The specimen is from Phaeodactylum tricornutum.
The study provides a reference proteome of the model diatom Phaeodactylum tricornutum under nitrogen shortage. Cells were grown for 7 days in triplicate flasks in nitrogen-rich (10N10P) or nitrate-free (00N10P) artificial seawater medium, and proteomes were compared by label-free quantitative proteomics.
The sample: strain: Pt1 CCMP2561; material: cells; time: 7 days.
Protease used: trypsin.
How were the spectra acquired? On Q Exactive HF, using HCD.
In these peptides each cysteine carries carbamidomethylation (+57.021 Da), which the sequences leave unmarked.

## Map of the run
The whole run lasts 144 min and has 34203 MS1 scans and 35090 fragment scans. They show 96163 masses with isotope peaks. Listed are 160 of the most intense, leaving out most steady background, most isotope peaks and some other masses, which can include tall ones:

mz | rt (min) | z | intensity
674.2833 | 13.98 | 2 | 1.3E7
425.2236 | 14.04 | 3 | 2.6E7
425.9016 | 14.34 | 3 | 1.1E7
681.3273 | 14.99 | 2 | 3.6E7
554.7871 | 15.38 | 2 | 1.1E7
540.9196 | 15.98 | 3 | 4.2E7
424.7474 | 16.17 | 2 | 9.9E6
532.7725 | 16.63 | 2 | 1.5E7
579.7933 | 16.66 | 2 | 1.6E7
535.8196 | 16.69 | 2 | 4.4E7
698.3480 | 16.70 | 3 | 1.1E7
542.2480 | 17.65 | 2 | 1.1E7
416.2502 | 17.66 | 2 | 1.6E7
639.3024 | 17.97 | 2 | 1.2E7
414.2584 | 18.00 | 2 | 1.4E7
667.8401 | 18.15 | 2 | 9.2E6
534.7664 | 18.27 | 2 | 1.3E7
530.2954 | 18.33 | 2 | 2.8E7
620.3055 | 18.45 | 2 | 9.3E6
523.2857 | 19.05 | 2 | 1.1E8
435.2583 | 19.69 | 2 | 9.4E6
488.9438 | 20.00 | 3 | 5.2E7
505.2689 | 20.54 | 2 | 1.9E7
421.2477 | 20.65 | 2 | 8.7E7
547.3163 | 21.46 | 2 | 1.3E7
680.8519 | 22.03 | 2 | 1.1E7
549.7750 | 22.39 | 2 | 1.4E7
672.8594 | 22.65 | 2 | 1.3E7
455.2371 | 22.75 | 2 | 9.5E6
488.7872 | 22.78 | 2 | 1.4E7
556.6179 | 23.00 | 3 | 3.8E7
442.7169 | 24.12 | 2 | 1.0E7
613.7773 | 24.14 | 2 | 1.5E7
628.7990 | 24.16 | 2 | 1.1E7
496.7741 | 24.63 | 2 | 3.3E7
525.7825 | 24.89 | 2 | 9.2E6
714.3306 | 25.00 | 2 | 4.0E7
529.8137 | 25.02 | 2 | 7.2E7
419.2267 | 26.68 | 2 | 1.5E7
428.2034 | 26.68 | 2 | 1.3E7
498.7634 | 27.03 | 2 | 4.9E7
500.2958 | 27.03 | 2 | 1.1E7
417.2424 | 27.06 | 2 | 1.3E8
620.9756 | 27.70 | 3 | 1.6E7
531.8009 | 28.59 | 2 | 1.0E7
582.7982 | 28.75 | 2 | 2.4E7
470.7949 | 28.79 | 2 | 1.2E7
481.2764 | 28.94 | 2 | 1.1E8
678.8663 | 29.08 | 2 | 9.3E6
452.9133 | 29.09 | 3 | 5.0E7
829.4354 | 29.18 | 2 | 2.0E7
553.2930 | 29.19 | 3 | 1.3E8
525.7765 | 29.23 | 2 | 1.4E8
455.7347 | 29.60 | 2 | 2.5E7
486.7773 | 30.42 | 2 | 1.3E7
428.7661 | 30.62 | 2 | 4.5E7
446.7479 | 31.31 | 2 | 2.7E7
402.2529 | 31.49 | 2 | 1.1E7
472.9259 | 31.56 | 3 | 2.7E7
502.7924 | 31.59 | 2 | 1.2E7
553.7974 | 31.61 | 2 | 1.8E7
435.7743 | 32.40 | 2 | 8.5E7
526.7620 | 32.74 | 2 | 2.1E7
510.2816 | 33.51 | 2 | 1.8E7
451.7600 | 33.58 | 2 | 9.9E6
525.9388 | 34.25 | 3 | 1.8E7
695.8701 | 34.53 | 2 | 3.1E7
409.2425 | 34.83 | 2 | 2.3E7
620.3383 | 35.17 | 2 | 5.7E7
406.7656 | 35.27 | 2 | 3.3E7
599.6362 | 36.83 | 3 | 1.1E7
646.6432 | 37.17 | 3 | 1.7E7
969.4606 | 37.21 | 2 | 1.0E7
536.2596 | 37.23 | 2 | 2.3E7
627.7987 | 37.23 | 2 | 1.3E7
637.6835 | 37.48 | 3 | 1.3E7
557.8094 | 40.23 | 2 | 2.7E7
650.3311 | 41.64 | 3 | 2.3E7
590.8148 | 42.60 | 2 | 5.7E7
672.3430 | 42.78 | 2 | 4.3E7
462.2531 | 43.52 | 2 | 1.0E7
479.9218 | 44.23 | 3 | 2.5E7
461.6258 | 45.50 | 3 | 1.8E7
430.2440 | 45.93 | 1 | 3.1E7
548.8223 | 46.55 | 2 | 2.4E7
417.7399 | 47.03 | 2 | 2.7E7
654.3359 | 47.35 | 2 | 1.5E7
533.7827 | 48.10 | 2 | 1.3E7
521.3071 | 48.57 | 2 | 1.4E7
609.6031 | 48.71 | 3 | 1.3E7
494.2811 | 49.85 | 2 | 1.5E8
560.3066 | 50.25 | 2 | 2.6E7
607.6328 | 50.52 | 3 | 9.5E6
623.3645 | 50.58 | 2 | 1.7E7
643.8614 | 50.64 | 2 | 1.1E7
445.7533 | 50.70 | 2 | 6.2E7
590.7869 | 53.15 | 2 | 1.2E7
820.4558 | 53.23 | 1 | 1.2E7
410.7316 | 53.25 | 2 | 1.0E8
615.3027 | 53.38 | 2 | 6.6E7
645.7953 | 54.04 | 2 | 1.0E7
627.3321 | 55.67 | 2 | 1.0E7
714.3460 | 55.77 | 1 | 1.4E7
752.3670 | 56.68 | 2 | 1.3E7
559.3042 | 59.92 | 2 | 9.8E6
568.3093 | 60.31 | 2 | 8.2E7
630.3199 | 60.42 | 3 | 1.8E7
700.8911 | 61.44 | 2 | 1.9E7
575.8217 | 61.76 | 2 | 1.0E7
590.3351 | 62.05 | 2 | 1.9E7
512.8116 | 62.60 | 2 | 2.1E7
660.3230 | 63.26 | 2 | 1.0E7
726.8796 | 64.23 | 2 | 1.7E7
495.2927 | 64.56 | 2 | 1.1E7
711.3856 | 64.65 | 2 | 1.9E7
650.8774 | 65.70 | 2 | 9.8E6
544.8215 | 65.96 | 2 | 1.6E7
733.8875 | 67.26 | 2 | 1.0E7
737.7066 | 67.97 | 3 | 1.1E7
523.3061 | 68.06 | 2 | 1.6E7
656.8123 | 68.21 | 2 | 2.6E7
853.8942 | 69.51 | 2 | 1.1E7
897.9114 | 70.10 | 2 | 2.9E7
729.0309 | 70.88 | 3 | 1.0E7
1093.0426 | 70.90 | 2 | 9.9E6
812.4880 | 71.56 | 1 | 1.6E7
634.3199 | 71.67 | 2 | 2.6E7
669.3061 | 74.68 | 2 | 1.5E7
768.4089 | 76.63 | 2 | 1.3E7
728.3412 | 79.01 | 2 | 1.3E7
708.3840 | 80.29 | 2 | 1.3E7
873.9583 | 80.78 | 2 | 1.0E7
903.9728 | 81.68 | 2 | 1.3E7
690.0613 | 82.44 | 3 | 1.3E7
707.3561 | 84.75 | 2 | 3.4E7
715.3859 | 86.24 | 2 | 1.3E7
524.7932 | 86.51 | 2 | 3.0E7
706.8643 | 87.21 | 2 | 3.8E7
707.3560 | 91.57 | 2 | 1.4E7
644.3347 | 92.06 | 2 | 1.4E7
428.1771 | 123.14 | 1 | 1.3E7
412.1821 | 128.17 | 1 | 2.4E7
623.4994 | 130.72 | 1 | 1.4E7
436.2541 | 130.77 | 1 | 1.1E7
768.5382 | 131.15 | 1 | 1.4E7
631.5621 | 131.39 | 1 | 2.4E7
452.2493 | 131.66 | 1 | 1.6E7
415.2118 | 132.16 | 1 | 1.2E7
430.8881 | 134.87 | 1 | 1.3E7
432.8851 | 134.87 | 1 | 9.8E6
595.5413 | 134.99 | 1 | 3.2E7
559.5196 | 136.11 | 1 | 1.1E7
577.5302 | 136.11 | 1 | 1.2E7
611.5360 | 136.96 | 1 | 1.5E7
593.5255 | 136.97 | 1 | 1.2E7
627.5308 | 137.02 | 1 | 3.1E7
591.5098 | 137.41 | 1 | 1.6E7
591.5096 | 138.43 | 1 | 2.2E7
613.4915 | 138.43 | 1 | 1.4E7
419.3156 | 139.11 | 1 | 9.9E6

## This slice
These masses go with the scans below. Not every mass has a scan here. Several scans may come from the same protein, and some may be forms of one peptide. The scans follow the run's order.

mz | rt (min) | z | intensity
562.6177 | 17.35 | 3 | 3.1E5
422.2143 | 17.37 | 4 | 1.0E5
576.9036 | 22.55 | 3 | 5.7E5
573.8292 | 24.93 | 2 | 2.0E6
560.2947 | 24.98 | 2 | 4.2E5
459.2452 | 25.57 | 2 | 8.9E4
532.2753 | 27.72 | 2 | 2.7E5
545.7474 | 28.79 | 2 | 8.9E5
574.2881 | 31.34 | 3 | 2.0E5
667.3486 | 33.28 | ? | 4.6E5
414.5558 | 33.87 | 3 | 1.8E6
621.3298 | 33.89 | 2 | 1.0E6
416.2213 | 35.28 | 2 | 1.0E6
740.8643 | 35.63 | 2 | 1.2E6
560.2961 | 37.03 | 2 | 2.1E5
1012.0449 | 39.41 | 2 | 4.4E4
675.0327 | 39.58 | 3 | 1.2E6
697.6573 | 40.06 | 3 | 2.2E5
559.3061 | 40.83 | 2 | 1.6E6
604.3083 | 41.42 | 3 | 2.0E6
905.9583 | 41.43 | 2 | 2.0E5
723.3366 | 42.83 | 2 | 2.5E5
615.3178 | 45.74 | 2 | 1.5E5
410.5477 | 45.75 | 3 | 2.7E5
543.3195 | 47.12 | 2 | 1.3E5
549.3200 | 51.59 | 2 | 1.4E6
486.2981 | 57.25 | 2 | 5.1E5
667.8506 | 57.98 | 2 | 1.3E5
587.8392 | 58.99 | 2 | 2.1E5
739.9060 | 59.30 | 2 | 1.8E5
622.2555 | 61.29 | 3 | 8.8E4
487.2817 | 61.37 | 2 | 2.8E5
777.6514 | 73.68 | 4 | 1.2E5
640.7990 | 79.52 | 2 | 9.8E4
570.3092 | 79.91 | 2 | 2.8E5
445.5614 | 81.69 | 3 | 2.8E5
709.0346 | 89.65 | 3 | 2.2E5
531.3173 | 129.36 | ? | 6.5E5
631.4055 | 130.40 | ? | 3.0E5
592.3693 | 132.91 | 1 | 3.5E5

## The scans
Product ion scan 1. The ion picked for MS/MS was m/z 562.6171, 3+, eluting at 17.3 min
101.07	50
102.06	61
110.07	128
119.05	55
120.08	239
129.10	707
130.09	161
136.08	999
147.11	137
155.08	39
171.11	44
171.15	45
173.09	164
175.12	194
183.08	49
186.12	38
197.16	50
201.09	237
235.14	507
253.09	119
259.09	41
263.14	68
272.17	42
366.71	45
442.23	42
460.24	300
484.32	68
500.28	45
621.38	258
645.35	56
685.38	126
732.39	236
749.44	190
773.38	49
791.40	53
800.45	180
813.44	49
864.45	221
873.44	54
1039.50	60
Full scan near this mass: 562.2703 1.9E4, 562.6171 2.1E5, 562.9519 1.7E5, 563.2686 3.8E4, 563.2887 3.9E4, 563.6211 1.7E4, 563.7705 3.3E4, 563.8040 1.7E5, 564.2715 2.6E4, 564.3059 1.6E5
Peptide matches:
  KIEEFGSYSGKPSEK, probability 0.99
Explained peaks: immonium E 102.06, immonium F 120.08, y1-H2O 129.10, y1-NH3 130.09, immonium Y 136.08, y1 147.11, y3-H2O²⁺ 173.09, int(GK) 186.12, int(EE) 259.09, y4-H2O 442.23, y4 460.24, b4 500.28, y6 645.35, y7 732.39, b7-H2O 773.38, b7 791.40, y10 1039.50

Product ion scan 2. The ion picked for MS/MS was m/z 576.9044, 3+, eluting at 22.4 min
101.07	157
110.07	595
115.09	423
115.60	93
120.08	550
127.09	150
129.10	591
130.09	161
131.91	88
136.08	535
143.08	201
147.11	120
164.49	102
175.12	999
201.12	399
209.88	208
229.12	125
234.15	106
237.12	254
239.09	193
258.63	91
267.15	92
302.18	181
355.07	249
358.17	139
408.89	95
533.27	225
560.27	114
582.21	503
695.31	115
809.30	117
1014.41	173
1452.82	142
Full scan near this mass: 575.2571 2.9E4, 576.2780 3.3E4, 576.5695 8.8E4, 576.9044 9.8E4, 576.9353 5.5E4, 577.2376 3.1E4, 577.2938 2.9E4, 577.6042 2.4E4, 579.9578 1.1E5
Peptide matches: unknown

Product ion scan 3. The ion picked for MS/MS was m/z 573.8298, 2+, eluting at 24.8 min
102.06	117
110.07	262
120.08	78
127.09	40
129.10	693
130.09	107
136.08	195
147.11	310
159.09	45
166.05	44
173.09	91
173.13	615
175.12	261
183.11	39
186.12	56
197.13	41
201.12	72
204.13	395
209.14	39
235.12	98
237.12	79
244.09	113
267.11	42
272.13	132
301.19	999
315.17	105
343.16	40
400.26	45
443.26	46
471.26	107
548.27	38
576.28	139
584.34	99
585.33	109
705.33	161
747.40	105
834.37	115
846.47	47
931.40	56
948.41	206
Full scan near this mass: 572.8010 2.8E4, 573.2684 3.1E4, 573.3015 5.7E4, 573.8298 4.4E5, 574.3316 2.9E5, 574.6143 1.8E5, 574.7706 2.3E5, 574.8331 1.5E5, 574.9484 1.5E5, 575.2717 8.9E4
Peptide matches:
  KADGVIYVPGK, probability 0.99
Explained peaks: y1-H2O 129.10, y1-NH3 130.09, immonium Y 136.08, y1 147.11, b2-NH3 183.11, y2-H2O 186.12, int(VP) 197.13, y2 204.13, int(ADG) 244.09, int(DGV) 272.13, y3 301.19, b3 315.17, int(ADGV) 343.16, y4 400.26, a5 443.26, b5 471.26, b6 584.34, b7 747.40, b8 846.47

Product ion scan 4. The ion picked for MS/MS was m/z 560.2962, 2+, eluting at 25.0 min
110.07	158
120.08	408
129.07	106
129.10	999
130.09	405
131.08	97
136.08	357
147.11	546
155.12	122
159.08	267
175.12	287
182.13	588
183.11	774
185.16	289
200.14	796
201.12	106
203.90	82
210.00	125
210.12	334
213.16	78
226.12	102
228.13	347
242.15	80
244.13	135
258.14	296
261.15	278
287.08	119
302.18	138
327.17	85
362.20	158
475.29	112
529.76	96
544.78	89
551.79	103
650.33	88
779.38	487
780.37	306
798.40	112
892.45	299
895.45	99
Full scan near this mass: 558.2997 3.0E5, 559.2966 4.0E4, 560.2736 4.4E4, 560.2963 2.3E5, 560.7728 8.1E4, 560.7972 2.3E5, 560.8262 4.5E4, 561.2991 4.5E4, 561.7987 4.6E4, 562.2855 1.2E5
Peptide matches:
  QVLGSCLTNK, probability 0.99
Explained peaks: y1-H2O 129.10, y1-NH3 130.09, y1 147.11, a2 200.14, b2-H2O 210.12, b2 228.13, y2-NH3 244.13, int(LGS) 258.14, y2 261.15, y3 362.20, y4 475.29, y8 892.45

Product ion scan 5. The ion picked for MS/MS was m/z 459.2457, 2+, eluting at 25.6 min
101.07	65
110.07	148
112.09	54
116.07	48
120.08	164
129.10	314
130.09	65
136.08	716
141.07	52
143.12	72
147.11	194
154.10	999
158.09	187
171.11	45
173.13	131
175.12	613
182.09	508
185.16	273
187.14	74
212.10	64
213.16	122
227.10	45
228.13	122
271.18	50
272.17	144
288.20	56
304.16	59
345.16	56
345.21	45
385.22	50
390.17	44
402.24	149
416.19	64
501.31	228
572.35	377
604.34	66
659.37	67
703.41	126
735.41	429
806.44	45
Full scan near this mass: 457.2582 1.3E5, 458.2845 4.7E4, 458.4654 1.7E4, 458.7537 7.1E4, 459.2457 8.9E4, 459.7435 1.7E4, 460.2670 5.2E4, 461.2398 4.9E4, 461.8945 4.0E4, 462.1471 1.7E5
Peptide matches:
  [-17.0265]-QAYAVNIR, probability 0.99
Explained peaks: immonium Q 101.07, immonium R-NH3 112.09, immonium Y 136.08, int(AV-CO) 143.12, y1-NH3 158.09, int(AV) 171.11, y1 175.12, int(NI) 228.13, y2-NH3 271.18, y2 288.20, y3-NH3 385.22, y3 402.24, y4 501.31, y5 572.35, y6 735.41

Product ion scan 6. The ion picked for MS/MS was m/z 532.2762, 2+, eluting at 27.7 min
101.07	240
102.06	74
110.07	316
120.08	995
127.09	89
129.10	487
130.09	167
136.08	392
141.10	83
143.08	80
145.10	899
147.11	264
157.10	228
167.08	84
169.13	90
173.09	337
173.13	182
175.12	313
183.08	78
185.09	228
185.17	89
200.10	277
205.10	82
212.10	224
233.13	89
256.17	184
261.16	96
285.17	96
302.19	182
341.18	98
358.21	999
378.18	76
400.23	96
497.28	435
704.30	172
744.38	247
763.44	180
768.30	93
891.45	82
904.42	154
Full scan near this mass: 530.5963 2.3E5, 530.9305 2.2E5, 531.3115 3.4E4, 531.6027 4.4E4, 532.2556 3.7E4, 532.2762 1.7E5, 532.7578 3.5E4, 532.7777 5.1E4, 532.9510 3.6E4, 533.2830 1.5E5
Peptide matches:
  TAFGESLPNK, probability 0.99
Explained peaks: immonium E 102.06, immonium F 120.08, y1-H2O 129.10, y1-NH3 130.09, a2 145.10, y1 147.11, b2 173.09, int(FG) 205.10, int(PN) 212.10, y2 261.16, y3-NH3 341.18, y3 358.21, y7 744.38, y8 891.45

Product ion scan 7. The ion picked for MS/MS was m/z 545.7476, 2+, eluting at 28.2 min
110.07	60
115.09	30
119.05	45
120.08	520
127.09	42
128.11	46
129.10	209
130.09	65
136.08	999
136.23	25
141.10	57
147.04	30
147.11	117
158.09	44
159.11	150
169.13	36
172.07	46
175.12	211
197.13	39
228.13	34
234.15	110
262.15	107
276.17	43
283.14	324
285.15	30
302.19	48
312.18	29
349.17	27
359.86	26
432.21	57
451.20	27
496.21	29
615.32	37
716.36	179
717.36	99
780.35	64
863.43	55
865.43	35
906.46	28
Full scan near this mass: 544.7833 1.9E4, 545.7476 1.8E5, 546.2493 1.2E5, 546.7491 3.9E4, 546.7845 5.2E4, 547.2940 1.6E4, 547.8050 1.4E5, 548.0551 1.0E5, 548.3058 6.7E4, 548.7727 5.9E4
Peptide matches:
  YFGNLM[+15.9949]DSK, probability 0.99
Explained peaks: immonium F 120.08, y1-H2O 129.10, y1-NH3 130.09, immonium Y 136.08, y1 147.11, int(GN) 172.07, int(NL) 228.13, y2 234.15, a2 283.14, int(GNL) 285.15, y3 349.17, y4-CH4SO 432.21, y4 496.21, y7 780.35, y8-CH4SO 863.43

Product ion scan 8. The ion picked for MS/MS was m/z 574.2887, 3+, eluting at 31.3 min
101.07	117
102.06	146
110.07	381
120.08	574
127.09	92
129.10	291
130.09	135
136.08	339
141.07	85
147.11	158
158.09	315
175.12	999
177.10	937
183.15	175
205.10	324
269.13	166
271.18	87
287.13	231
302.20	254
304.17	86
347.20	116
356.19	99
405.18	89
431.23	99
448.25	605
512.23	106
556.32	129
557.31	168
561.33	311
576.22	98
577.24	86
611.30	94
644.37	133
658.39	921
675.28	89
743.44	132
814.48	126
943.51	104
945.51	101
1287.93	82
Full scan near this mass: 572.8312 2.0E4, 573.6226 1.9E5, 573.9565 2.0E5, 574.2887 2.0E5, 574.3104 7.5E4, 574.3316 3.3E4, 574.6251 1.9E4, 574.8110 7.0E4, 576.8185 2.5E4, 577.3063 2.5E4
Peptide matches:
  M[+15.9949]GAYHVVASEPLTATR at M+2, probability 0.99
Explained peaks: immonium E 102.06, immonium H 110.07, immonium Y 136.08, b2-CH4SO 141.07, y1-NH3 158.09, y1 175.12, y3 347.20, y4-NH3 431.23, y4 448.25, b5-CH4SO 512.23, y5 561.33, b5 576.22, b6-CH4SO 611.30, y6 658.39, b6 675.28, y9 945.51

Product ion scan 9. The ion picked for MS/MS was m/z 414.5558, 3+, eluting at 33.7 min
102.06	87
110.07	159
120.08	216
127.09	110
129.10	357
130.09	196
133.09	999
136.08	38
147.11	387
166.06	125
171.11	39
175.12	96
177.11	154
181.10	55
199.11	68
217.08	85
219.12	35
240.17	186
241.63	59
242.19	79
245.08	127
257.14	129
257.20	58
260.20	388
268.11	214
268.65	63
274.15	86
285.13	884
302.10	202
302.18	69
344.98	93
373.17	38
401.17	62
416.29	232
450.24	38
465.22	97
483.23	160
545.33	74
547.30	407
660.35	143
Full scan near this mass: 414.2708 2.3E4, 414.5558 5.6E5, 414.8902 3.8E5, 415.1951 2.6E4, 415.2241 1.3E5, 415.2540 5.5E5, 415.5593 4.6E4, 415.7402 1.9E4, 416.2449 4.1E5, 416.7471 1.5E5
Peptide matches:
  FHPTVDEGVLK, probability 0.99
Explained peaks: immonium E 102.06, immonium H 110.07, immonium F 120.08, y1-H2O 129.10, y1-NH3 130.09, y1 147.11, int(PT-CO) 171.11, int(PT-H2O) 181.10, int(PT) 199.11, int(DE-CO) 217.08, y2-H2O 242.19, int(DE) 245.08, a2 257.14, y2 260.20, b2 285.13, int(DEG) 302.10, int(VDEG) 401.17, y4 416.29, b4-H2O 465.22, b4 483.23, y5 545.33, y6 660.35

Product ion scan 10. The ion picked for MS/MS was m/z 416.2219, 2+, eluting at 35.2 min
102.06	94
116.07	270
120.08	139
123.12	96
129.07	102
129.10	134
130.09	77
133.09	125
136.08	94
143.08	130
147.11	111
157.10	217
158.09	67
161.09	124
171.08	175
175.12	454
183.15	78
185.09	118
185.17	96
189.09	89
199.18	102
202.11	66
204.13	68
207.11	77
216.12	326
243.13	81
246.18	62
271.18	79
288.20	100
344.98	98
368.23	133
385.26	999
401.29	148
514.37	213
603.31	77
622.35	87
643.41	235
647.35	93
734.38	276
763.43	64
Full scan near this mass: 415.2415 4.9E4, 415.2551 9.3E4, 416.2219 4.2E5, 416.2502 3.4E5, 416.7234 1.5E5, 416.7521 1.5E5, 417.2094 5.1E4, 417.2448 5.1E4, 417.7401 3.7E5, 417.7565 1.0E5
Peptide matches:
  PSFDPIR, probability 0.98
Explained peaks: immonium F 120.08, a2 157.10, y1-NH3 158.09, y1 175.12, b2 185.09, y2-NH3 271.18, y2 288.20, y3-NH3 368.23, y3 385.26, y5 647.35, y6 734.38

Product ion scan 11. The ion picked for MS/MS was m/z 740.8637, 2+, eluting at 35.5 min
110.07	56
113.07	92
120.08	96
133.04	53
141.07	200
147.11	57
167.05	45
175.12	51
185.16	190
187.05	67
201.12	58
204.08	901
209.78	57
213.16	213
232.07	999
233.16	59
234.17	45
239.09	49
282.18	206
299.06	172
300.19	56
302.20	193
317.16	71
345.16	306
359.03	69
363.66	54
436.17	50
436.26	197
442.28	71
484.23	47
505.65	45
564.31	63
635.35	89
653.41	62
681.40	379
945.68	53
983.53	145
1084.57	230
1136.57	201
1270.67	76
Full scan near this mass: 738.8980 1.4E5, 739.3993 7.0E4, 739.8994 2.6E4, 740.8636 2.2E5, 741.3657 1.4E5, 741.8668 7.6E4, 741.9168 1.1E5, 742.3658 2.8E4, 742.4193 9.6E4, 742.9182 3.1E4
Peptide matches:
  CAISGSGNVAQFAAK, probability 0.90
Explained peaks: immonium F 120.08, a1 133.04, y1 147.11, y2-NH3 201.12, a2 204.08, b2 232.07, a3 317.16, b3 345.16, y4 436.26, y5 564.31, y6 635.35, y12 1136.57

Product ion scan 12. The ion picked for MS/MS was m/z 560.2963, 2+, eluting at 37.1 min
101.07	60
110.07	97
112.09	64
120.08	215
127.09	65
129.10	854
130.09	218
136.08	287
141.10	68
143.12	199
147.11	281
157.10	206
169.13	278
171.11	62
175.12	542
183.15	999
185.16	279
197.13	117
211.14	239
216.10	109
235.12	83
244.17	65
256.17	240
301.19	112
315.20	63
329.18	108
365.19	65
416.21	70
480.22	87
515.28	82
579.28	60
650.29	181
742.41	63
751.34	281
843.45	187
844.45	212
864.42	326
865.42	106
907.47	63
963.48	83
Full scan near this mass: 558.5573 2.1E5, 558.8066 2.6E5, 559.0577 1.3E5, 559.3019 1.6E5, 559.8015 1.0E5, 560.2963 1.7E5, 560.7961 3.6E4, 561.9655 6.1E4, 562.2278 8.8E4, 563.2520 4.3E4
Peptide matches:
  GVVLTCSLDR, probability 0.99
Explained peaks: immonium R-NH3 112.09, a2 129.10, b2 157.10, y1 175.12, b3 256.17, y5 650.29, y6 751.34, y7 864.42

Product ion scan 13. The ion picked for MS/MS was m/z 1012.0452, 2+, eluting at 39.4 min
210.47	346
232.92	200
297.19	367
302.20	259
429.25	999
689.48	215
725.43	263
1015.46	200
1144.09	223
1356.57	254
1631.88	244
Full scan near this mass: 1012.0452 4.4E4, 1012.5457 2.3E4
Peptide matches:
  IINSDEVQSVVNPAKPGQK, probability 0.60
Explained peaks: int(PAK) 297.19, y4 429.25, y7 725.43

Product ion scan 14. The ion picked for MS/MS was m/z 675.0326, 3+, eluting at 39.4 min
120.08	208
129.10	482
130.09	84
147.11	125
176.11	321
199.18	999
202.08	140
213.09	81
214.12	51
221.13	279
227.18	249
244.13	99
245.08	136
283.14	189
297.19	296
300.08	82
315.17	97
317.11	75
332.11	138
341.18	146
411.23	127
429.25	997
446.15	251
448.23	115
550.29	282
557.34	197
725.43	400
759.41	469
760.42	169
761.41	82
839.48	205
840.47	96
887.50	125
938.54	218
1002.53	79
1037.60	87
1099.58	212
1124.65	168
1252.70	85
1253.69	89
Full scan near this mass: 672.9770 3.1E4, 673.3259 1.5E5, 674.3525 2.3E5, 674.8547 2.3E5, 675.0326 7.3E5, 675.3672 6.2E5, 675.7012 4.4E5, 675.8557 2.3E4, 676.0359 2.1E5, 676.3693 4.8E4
Peptide matches:
  IINSDEVQSVVNPAKPGQK, probability 0.99
Explained peaks: y1-H2O 129.10, y1-NH3 130.09, y1 147.11, a2 199.18, int(NS) 202.08, int(VN) 214.12, b2 227.18, int(DE) 245.08, int(NPA) 283.14, int(PAK) 297.19, y3-NH3 315.17, int(NSD) 317.11, int(SDE) 332.11, y4-H2O 411.23, y4 429.25, int(NSDE) 446.15, y5 557.34, y7 725.43, y8 839.48, y9 938.54, y10 1037.60, y11 1124.65, y12 1252.70, y12 isotope 1253.69
Likely also present: FTPDKPLECLK, 2+, precursor 674.35. Ions: y6 759.41, y7 887.50, y8 1002.53, y9 1099.58

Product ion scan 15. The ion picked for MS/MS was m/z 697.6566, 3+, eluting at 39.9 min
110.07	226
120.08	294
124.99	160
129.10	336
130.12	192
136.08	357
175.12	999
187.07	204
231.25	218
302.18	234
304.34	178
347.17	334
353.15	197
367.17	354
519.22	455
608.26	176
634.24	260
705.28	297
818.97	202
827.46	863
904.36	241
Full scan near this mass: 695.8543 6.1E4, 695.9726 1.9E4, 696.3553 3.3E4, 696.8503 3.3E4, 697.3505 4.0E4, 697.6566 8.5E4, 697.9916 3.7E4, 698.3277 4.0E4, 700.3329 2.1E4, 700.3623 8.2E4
Peptide matches:
  IDM[+15.9949]GGRPIPSFGAAADGDGDR, probability 0.90
Explained peaks: immonium F 120.08, y1 175.12, int(AD) 187.07, y3 347.17, y5 519.22, y6 634.24, y7 705.28, y10 904.36

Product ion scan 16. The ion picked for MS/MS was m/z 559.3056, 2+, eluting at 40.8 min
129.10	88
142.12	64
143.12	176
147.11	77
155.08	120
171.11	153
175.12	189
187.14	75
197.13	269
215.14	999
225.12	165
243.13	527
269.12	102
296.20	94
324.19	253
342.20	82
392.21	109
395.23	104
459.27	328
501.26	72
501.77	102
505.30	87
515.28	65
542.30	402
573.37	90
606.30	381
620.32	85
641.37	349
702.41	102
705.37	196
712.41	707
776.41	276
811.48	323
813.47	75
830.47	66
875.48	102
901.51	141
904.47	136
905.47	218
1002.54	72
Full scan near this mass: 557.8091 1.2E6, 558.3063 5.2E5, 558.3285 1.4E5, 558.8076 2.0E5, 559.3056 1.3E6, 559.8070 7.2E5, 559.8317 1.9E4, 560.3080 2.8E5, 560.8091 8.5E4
Peptide matches:
  ELVAVM[+15.9949]GLNR, probability 0.99
Explained peaks: int(VA-CO) 143.12, int(VA) 171.11, y1 175.12, a2 215.14, b2-H2O 225.12, b2 243.13, b3-H2O 324.19, b3 342.20, b4-H2O 395.23, y4 459.27, y5-CH4SO 542.30, y5 606.30, y6-CH4SO 641.37, y6 705.37, y7-CH4SO 712.41, y7 776.41, y8-CH4SO 811.48, y8 875.48
Likely also present: LPGNIDLSGTK, 2+, precursor 557.81. Ions: y1 147.11, y4 392.21, y5 505.30, y6 620.32, y9 904.47

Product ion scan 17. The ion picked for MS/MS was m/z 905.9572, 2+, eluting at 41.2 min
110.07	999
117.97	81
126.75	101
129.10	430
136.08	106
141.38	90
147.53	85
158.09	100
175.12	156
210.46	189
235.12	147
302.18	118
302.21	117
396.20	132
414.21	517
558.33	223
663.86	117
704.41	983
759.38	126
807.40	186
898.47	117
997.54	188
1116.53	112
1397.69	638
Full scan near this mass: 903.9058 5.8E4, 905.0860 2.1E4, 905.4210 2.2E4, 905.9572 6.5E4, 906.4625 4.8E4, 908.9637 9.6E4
Peptide matches:
  YLHPSTDVPAGDIGVGGR, probability 0.90
Explained peaks: immonium H 110.07, immonium Y 136.08, y1-NH3 158.09, y1 175.12, int(HP) 235.12, b3-H2O 396.20, b3 414.21, y6 558.33, y10 898.47, y11 997.54, y15 1397.69

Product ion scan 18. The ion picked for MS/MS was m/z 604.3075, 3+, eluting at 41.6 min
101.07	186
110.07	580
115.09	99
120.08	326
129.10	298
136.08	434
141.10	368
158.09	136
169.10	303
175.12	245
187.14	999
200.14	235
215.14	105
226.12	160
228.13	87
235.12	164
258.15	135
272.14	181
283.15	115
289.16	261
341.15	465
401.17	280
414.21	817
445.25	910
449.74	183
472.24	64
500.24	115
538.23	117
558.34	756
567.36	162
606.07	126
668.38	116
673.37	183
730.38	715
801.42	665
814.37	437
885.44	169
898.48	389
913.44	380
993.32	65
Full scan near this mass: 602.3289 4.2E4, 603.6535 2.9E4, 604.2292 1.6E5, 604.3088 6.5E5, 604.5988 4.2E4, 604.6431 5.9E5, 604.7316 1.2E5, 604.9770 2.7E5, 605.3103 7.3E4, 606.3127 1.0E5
The same neutral mass as scan 17, in a different charge state and at about the same time. Recurring here: scan 17's b3, y1, y6 and y10.
Peptide matches:
  YLHPSTDVPAGDIGVGGR, probability 0.99
Explained peaks: immonium H 110.07, immonium Y 136.08, int(PA-CO) 141.10, y1-NH3 158.09, int(PA) 169.10, y1 175.12, int(PAG) 226.12, int(HP) 235.12, y3-NH3 272.14, y3 289.16, int(PAGD) 341.15, int(PSTD) 401.17, b3 414.21, y5 445.25, y10²⁺ 449.74, int(PSTDV) 500.24, y6 558.34, y7 673.37, y8 730.38, y9 801.42, b7 814.37, a8 885.44, y10 898.48, b8 913.44

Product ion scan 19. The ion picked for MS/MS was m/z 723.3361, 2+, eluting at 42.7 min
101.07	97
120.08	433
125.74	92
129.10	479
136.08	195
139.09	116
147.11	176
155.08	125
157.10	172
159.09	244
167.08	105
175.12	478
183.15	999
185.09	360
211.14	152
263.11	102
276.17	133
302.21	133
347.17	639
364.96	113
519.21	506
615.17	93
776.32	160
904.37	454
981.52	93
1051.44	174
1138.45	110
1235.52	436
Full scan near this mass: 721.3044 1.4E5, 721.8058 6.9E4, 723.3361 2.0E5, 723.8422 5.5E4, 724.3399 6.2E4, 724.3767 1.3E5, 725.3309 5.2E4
Relative to scan 15, this peptide measures about 645.29 Da lighter. Recurring here: scan 15's y1, y3, y5 and y10.
Peptide matches:
  PIPSFGAAADGDGDR, probability 0.99
Explained peaks: immonium F 120.08, int(PS-CO) 157.10, int(PS-H2O) 167.08, y1 175.12, a2 183.15, int(PS) 185.09, b2 211.14, y3 347.17, y5 519.21, y8 776.32, y10 904.37, y11 1051.44, y12 1138.45, y13 1235.52

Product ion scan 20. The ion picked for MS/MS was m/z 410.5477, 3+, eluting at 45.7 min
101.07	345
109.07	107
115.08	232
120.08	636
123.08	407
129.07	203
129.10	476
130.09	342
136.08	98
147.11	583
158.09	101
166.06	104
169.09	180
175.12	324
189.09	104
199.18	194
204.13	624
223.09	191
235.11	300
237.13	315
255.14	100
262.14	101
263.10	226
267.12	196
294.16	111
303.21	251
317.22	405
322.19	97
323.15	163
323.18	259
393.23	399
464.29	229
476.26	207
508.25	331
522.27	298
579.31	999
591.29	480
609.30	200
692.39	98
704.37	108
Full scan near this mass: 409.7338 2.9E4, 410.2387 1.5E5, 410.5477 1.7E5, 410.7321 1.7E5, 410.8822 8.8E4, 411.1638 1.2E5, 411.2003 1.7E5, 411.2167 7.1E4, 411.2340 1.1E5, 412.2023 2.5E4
Peptide matches:
  VHGVDISEAFR, probability 0.99
Explained peaks: immonium F 120.08, y1-NH3 158.09, y1 175.12, b2 237.13, b3 294.16, y2 322.19, b4 393.23, b5 508.25, y4 522.27, y5-H2O 591.29, y5 609.30, y6-H2O 704.37

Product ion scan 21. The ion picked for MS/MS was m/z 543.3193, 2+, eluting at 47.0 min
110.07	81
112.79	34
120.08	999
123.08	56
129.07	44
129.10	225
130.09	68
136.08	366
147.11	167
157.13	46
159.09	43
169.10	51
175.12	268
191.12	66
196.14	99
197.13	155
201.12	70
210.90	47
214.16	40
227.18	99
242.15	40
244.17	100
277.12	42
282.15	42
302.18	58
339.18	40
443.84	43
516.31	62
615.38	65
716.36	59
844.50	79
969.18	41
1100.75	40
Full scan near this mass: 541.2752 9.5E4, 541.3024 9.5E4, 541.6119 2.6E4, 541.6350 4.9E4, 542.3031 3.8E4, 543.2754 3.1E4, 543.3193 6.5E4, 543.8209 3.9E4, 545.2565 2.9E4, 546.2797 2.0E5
Peptide matches:
  QLASAVILDR, probability 0.90
Explained peaks: y1 175.12, a2 214.16, b2 242.15, y4 516.31, y5 615.38, y8 844.50

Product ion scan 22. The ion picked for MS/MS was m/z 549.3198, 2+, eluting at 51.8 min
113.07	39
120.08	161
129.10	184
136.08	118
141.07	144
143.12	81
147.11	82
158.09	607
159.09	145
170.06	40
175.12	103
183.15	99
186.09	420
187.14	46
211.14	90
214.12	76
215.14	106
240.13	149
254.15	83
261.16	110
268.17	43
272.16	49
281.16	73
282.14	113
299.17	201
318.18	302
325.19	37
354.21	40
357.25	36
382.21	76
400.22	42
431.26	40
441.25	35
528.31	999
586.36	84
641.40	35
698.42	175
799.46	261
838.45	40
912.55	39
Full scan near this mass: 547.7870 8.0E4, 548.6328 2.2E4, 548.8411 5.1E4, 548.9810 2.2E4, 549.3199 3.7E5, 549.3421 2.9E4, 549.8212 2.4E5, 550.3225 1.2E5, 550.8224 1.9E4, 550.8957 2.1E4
Peptide matches:
  NALTGLPLGGGK, probability 0.99
Explained peaks: y1-H2O 129.10, y1 147.11, a2 158.09, int(LP-CO) 183.15, b2 186.09, int(LT-CO) 187.14, int(LP) 211.14, int(LT) 215.14, int(LTG-H2O) 254.15, y3 261.16, int(GLP) 268.17, int(LTG) 272.16, b3-H2O 281.16, b3-NH3 282.14, b3 299.17, y4 318.18, int(PLGG) 325.19, b4-H2O 382.21, b4 400.22, y5 431.26, y6 528.31, y7 641.40, y8 698.42, y9 799.46, y10 912.55

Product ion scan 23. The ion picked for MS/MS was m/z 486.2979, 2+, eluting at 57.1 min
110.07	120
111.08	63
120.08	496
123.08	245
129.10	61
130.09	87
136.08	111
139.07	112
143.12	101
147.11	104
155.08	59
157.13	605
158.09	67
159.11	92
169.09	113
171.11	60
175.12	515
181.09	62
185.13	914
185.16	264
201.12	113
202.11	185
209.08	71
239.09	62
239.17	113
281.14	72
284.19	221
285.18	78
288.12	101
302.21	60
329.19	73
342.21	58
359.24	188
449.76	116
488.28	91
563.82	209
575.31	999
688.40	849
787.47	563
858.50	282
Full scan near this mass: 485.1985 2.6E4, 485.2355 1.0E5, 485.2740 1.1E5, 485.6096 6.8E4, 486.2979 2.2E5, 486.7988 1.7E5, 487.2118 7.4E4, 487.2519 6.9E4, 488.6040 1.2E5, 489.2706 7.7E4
Peptide matches:
  LAVLSEALR, probability 0.99
Explained peaks: int(AV-CO) 143.12, a2 157.13, y1-NH3 158.09, int(AV) 171.11, y1 175.12, b2 185.13, int(LS) 201.12, b3 284.19, int(SEA) 288.12, y3-NH3 342.21, y3 359.24, y4 488.28, y5 575.31, y6 688.40, y7 787.47, y8 858.50

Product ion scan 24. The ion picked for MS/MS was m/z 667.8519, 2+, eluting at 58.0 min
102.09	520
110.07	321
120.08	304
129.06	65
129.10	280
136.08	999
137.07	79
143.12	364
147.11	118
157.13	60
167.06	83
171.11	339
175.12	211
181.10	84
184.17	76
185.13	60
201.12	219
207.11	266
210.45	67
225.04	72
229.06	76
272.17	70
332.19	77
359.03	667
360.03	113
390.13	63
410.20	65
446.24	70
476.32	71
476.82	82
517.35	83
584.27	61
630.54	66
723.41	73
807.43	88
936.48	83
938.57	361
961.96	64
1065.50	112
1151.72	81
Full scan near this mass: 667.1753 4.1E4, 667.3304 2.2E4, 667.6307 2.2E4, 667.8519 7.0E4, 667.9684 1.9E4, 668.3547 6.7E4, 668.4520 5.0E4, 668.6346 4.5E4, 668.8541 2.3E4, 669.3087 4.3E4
Peptide matches:
  GLVEETFLNGQK, probability 0.99
Explained peaks: immonium F 120.08, y1-H2O 129.10, a2 143.12, y1 147.11, b2 171.11, y3 332.19, y4 446.24, y7 807.43, y8 936.48

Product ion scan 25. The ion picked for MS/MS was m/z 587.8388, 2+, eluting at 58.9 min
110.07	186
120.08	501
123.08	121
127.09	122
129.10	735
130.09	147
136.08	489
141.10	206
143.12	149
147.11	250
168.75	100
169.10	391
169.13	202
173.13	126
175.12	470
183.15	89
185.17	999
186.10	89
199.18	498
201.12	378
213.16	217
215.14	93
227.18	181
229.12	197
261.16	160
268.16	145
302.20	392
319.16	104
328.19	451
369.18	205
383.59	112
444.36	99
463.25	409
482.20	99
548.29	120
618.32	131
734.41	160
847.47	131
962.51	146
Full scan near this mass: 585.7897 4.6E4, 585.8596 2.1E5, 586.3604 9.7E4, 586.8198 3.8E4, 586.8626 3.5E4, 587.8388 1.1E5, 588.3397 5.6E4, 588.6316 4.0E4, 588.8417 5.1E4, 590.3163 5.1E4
Peptide matches:
  VLDLASITTNK, probability 0.99
Explained peaks: y1-H2O 129.10, y1-NH3 130.09, y1 147.11, a2 185.17, b2 213.16, y2 261.16, b3 328.19, y4 463.25, y7 734.41, y9 962.51

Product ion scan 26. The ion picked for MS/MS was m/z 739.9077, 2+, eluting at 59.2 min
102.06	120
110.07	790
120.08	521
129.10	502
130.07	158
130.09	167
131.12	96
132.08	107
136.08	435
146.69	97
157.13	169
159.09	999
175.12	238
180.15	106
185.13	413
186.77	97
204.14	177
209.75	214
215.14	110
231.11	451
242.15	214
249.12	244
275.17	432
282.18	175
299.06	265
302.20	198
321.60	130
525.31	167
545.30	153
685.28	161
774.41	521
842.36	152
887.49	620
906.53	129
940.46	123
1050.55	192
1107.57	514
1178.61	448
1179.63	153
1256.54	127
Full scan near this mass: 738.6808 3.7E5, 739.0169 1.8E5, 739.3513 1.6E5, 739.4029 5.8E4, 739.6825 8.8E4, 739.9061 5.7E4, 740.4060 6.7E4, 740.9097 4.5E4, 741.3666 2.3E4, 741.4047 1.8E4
Peptide matches:
  TLRGPRSGM[+15.9949]IFAR at M+1, probability 0.85
Explained peaks: immonium F 120.08, y1 175.12, b2 215.14, b5 525.31, y9 1050.55, y10 1107.57

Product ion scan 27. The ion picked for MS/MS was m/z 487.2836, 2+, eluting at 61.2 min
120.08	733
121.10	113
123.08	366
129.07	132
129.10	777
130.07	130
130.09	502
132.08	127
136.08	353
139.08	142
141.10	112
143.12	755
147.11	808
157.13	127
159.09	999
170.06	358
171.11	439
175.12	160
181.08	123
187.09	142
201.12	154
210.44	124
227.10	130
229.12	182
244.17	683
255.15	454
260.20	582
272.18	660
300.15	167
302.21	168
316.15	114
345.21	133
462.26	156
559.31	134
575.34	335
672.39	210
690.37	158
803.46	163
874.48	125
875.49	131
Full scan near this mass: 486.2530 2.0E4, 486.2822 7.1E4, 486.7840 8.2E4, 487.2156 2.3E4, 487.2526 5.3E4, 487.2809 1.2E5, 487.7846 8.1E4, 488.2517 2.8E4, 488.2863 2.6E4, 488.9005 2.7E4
Peptide matches:
  VALDLSDLK, probability 0.99
Explained peaks: y1-H2O 129.10, y1-NH3 130.09, a2 143.12, y1 147.11, b2 171.11, y2 260.20, int(ALD) 300.15, int(DLS) 316.15, y4 462.26, y5 575.34, y6 690.37, y7 803.46, y8 874.48, y8 isotope 875.49

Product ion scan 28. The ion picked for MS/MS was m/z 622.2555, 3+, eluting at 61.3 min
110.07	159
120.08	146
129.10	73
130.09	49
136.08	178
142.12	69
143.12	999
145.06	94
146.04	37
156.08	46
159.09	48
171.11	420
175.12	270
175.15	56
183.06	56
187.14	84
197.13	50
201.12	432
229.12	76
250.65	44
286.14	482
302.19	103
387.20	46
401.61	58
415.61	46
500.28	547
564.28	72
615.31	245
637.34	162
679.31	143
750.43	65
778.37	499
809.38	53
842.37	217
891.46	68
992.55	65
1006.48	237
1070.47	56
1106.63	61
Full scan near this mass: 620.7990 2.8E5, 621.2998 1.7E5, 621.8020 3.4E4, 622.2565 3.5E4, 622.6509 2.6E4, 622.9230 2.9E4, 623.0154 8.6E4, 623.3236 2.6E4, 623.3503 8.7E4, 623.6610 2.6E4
Peptide matches: no peptide assigned

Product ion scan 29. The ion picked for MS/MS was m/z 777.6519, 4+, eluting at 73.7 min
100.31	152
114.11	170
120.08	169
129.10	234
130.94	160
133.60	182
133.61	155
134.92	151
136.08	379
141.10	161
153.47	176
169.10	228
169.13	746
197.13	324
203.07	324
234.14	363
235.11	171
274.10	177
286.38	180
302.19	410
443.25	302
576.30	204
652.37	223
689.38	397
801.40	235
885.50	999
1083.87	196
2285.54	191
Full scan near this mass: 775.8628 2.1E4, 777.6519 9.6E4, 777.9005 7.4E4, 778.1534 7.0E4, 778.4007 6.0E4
Peptide matches:
  SDAYLLVDHKPVLNPACNGSAPVINLDSK, probability 0.60
Explained peaks: y1-H2O 129.10, immonium Y 136.08, int(PA-CO) 141.10, int(PA) 169.10, int(PV-CO) 169.13, int(PV) 197.13, b2 203.07, y2 234.14, int(AY) 235.11, b3 274.10, y8²⁺ 443.25, y5 576.30, y6 689.38, y8 885.50

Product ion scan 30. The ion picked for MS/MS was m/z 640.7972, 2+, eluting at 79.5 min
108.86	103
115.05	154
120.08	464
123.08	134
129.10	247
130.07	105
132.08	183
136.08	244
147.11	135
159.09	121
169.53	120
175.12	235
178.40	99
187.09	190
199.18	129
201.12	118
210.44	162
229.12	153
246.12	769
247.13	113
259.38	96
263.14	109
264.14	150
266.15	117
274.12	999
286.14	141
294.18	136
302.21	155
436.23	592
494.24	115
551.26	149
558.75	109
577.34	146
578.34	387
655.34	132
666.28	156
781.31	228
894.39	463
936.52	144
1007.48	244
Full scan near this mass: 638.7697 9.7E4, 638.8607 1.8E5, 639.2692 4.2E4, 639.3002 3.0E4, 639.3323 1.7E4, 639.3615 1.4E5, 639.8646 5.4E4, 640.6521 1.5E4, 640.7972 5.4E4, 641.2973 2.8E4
Peptide matches:
  SWLLDDDGGFR, probability 0.99
Explained peaks: int(GG) 115.05, immonium F 120.08, immonium W 159.09, y1 175.12, int(LD-CO) 201.12, int(LD) 229.12, a2 246.12, b2 274.12, y4 436.23, y5 551.26, y6 666.28, y7 781.31, y8 894.39, y9 1007.48

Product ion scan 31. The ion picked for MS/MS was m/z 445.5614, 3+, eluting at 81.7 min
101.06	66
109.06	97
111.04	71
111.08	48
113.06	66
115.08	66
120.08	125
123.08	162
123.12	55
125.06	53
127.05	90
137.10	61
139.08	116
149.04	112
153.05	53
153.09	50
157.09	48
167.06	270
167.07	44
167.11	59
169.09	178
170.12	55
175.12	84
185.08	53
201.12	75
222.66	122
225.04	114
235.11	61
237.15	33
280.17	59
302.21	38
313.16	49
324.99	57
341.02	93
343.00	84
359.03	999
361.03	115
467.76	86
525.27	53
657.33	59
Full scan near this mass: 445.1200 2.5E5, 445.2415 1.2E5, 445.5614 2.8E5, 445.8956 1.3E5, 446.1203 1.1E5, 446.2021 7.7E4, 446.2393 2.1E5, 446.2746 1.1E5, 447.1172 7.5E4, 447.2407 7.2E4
Peptide matches:
  GDLDFLDDLRR, probability 0.90
Explained peaks: immonium F 120.08, y1 175.12, y3²⁺ 222.66, y4²⁺ 280.17, y7²⁺ 467.76, y8²⁺ 525.27, y5-NH3 657.33

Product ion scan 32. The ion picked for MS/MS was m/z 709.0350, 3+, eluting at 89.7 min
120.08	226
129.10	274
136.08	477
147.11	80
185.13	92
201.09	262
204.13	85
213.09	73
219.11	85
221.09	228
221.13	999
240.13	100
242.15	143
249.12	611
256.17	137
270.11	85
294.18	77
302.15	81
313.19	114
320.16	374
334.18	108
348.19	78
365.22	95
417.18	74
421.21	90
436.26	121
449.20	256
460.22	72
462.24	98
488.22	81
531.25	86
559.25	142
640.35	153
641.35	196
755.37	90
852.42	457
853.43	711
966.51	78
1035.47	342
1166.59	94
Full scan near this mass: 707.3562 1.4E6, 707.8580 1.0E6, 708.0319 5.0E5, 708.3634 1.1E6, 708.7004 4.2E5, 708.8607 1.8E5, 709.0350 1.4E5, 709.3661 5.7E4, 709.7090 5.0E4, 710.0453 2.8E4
Peptide matches: unidentified

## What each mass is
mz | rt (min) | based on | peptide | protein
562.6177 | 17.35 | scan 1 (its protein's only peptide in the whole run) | KIEEFGSYSGKPSEK | Peptidyl-prolyl cis-trans isomerase (B7FPA7) (rests on one peptide)
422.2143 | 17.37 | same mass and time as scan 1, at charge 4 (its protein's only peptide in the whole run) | KIEEFGSYSGKPSEK | Peptidyl-prolyl cis-trans isomerase (B7FPA7) (rests on one peptide)
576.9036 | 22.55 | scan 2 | no label | -
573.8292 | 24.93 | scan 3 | KADGVIYVPGK | Glutamate dehydrogenase (B7G3X3)
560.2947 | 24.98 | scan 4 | QVLGSCLTNK | Serine hydroxymethyltransferase (A0A8J9X0T2)
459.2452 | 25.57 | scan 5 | [-17.0265]-QAYAVNIR | Large ribosomal subunit protein uL4 C-terminal domain-containing protein (B7G1Y6)
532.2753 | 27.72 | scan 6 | TAFGESLPNK | Methyltransferase type 11 domain-containing protein (A0A8J9T298)
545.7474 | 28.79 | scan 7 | YFGNLM[+15.9949]DSK | UGP/PGM
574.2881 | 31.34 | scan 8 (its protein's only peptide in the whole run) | M[+15.9949]GAYHVVASEPLTATR at M+2 | FAS1 domain-containing protein (B7GC61) (rests on one peptide)
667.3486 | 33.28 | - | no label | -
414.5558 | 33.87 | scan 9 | FHPTVDEGVLK | Glutamate dehydrogenase (B7G3X3)
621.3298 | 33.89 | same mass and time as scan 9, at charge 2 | FHPTVDEGVLK | Glutamate dehydrogenase (B7G3X3)
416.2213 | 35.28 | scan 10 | PSFDPIR | UGP/PGM
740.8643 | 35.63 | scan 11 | CAISGSGNVAQFAAK | Glutamate dehydrogenase (B7G3X3)
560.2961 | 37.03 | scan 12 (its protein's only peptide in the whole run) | GVVLTCSLDR | WW domain-containing protein (B7G255) (rests on one peptide)
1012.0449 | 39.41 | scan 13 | IINSDEVQSVVNPAKPGQK (uncertain) | Large ribosomal subunit protein uL4 C-terminal domain-containing protein (B7G1Y6), if the peptide is right
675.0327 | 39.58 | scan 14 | IINSDEVQSVVNPAKPGQK | Large ribosomal subunit protein uL4 C-terminal domain-containing protein (B7G1Y6)
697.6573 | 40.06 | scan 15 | IDM[+15.9949]GGRPIPSFGAAADGDGDR | UGP/PGM
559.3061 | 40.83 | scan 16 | ELVAVM[+15.9949]GLNR | UGP/PGM
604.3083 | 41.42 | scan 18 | YLHPSTDVPAGDIGVGGR | Glutamate dehydrogenase (B7G3X3)
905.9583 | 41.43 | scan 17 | YLHPSTDVPAGDIGVGGR | Glutamate dehydrogenase (B7G3X3)
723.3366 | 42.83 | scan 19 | PIPSFGAAADGDGDR | UGP/PGM
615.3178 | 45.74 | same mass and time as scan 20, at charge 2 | VHGVDISEAFR | Methyltransferase type 11 domain-containing protein (A0A8J9T298)
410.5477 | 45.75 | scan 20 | VHGVDISEAFR | Methyltransferase type 11 domain-containing protein (A0A8J9T298)
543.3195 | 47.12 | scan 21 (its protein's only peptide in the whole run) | QLASAVILDR | TLDc domain-containing protein (B7FNZ0) (rests on one peptide)
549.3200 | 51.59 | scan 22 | NALTGLPLGGGK | Glutamate dehydrogenase (B7G3X3)
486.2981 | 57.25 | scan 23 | LAVLSEALR | Uncharacterized protein (B7GC02)
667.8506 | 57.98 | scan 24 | GLVEETFLNGQK | Uncharacterized protein (B7GC02)
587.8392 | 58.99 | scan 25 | VLDLASITTNK | Serine hydroxymethyltransferase (A0A8J9X0T2)
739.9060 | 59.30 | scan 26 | TLRGPRSGM[+15.9949]IFAR at M+1 | Serine hydroxymethyltransferase (A0A8J9X0T2)
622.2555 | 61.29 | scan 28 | no label | -
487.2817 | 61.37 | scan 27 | VALDLSDLK | UGP/PGM
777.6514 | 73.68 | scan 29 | SDAYLLVDHKPVLNPACNGSAPVINLDSK (uncertain) | UGP/PGM, if the peptide is right
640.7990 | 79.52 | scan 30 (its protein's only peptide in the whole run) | SWLLDDDGGFR | thioredoxin-disulfide reductase (NADPH) (B7G326) (rests on one peptide)
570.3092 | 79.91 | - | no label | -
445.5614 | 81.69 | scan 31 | GDLDFLDDLRR | Glutamate dehydrogenase (B7G3X3)
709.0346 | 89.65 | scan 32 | no label | -
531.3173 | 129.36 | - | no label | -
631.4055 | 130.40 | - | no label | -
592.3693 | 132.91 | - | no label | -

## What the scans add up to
- Scans 3, 9, 11, 17, 18, 22 and 31: 6 peptides of Glutamate dehydrogenase (PHATRDRAFT_13951, B7G3X3). These scans cover residues 5-15, 96-106, 116-127, 156-173, 236-250 and 364-374 of its 450 residues.
- Scans 4, 25 and 26: 3 peptides of Serine hydroxymethyltransferase (PTTT1_LOCUS2029, A0A8J9X0T2). These scans cover residues 50-59, 245-257 and 348-358 of its 464 residues.
- Scans 5 and 14: 2 peptides of Large ribosomal subunit protein uL4 C-terminal domain-containing protein (PHATRDRAFT_51018, B7G1Y6). These scans cover residues 73-80 and 307-325 of its 397 residues. Scan 13 may belong here too.
- Scans 6 and 20: 2 peptides of Methyltransferase type 11 domain-containing protein (PTTT1_LOCUS38853, A0A8J9T298). These scans cover residues 45-54 and 79-89 of its 216 residues.
- Scans 7, 10, 15, 16, 19 and 27: 6 peptides of UDP-Glucose-Pyrophosphorylase/Phosphoglucomutase (UGP/PGM, B7GE51). These scans cover residues 2-8, 746-755, 760-780, 848-856 and 1037-1045 of its 1057 residues. Scan 29 may belong here too.
- Scans 23 and 24: 2 peptides of Uncharacterized protein (PHATRDRAFT_49832, B7GC02). These scans cover residues 138-149 and 196-204 of its 262 residues.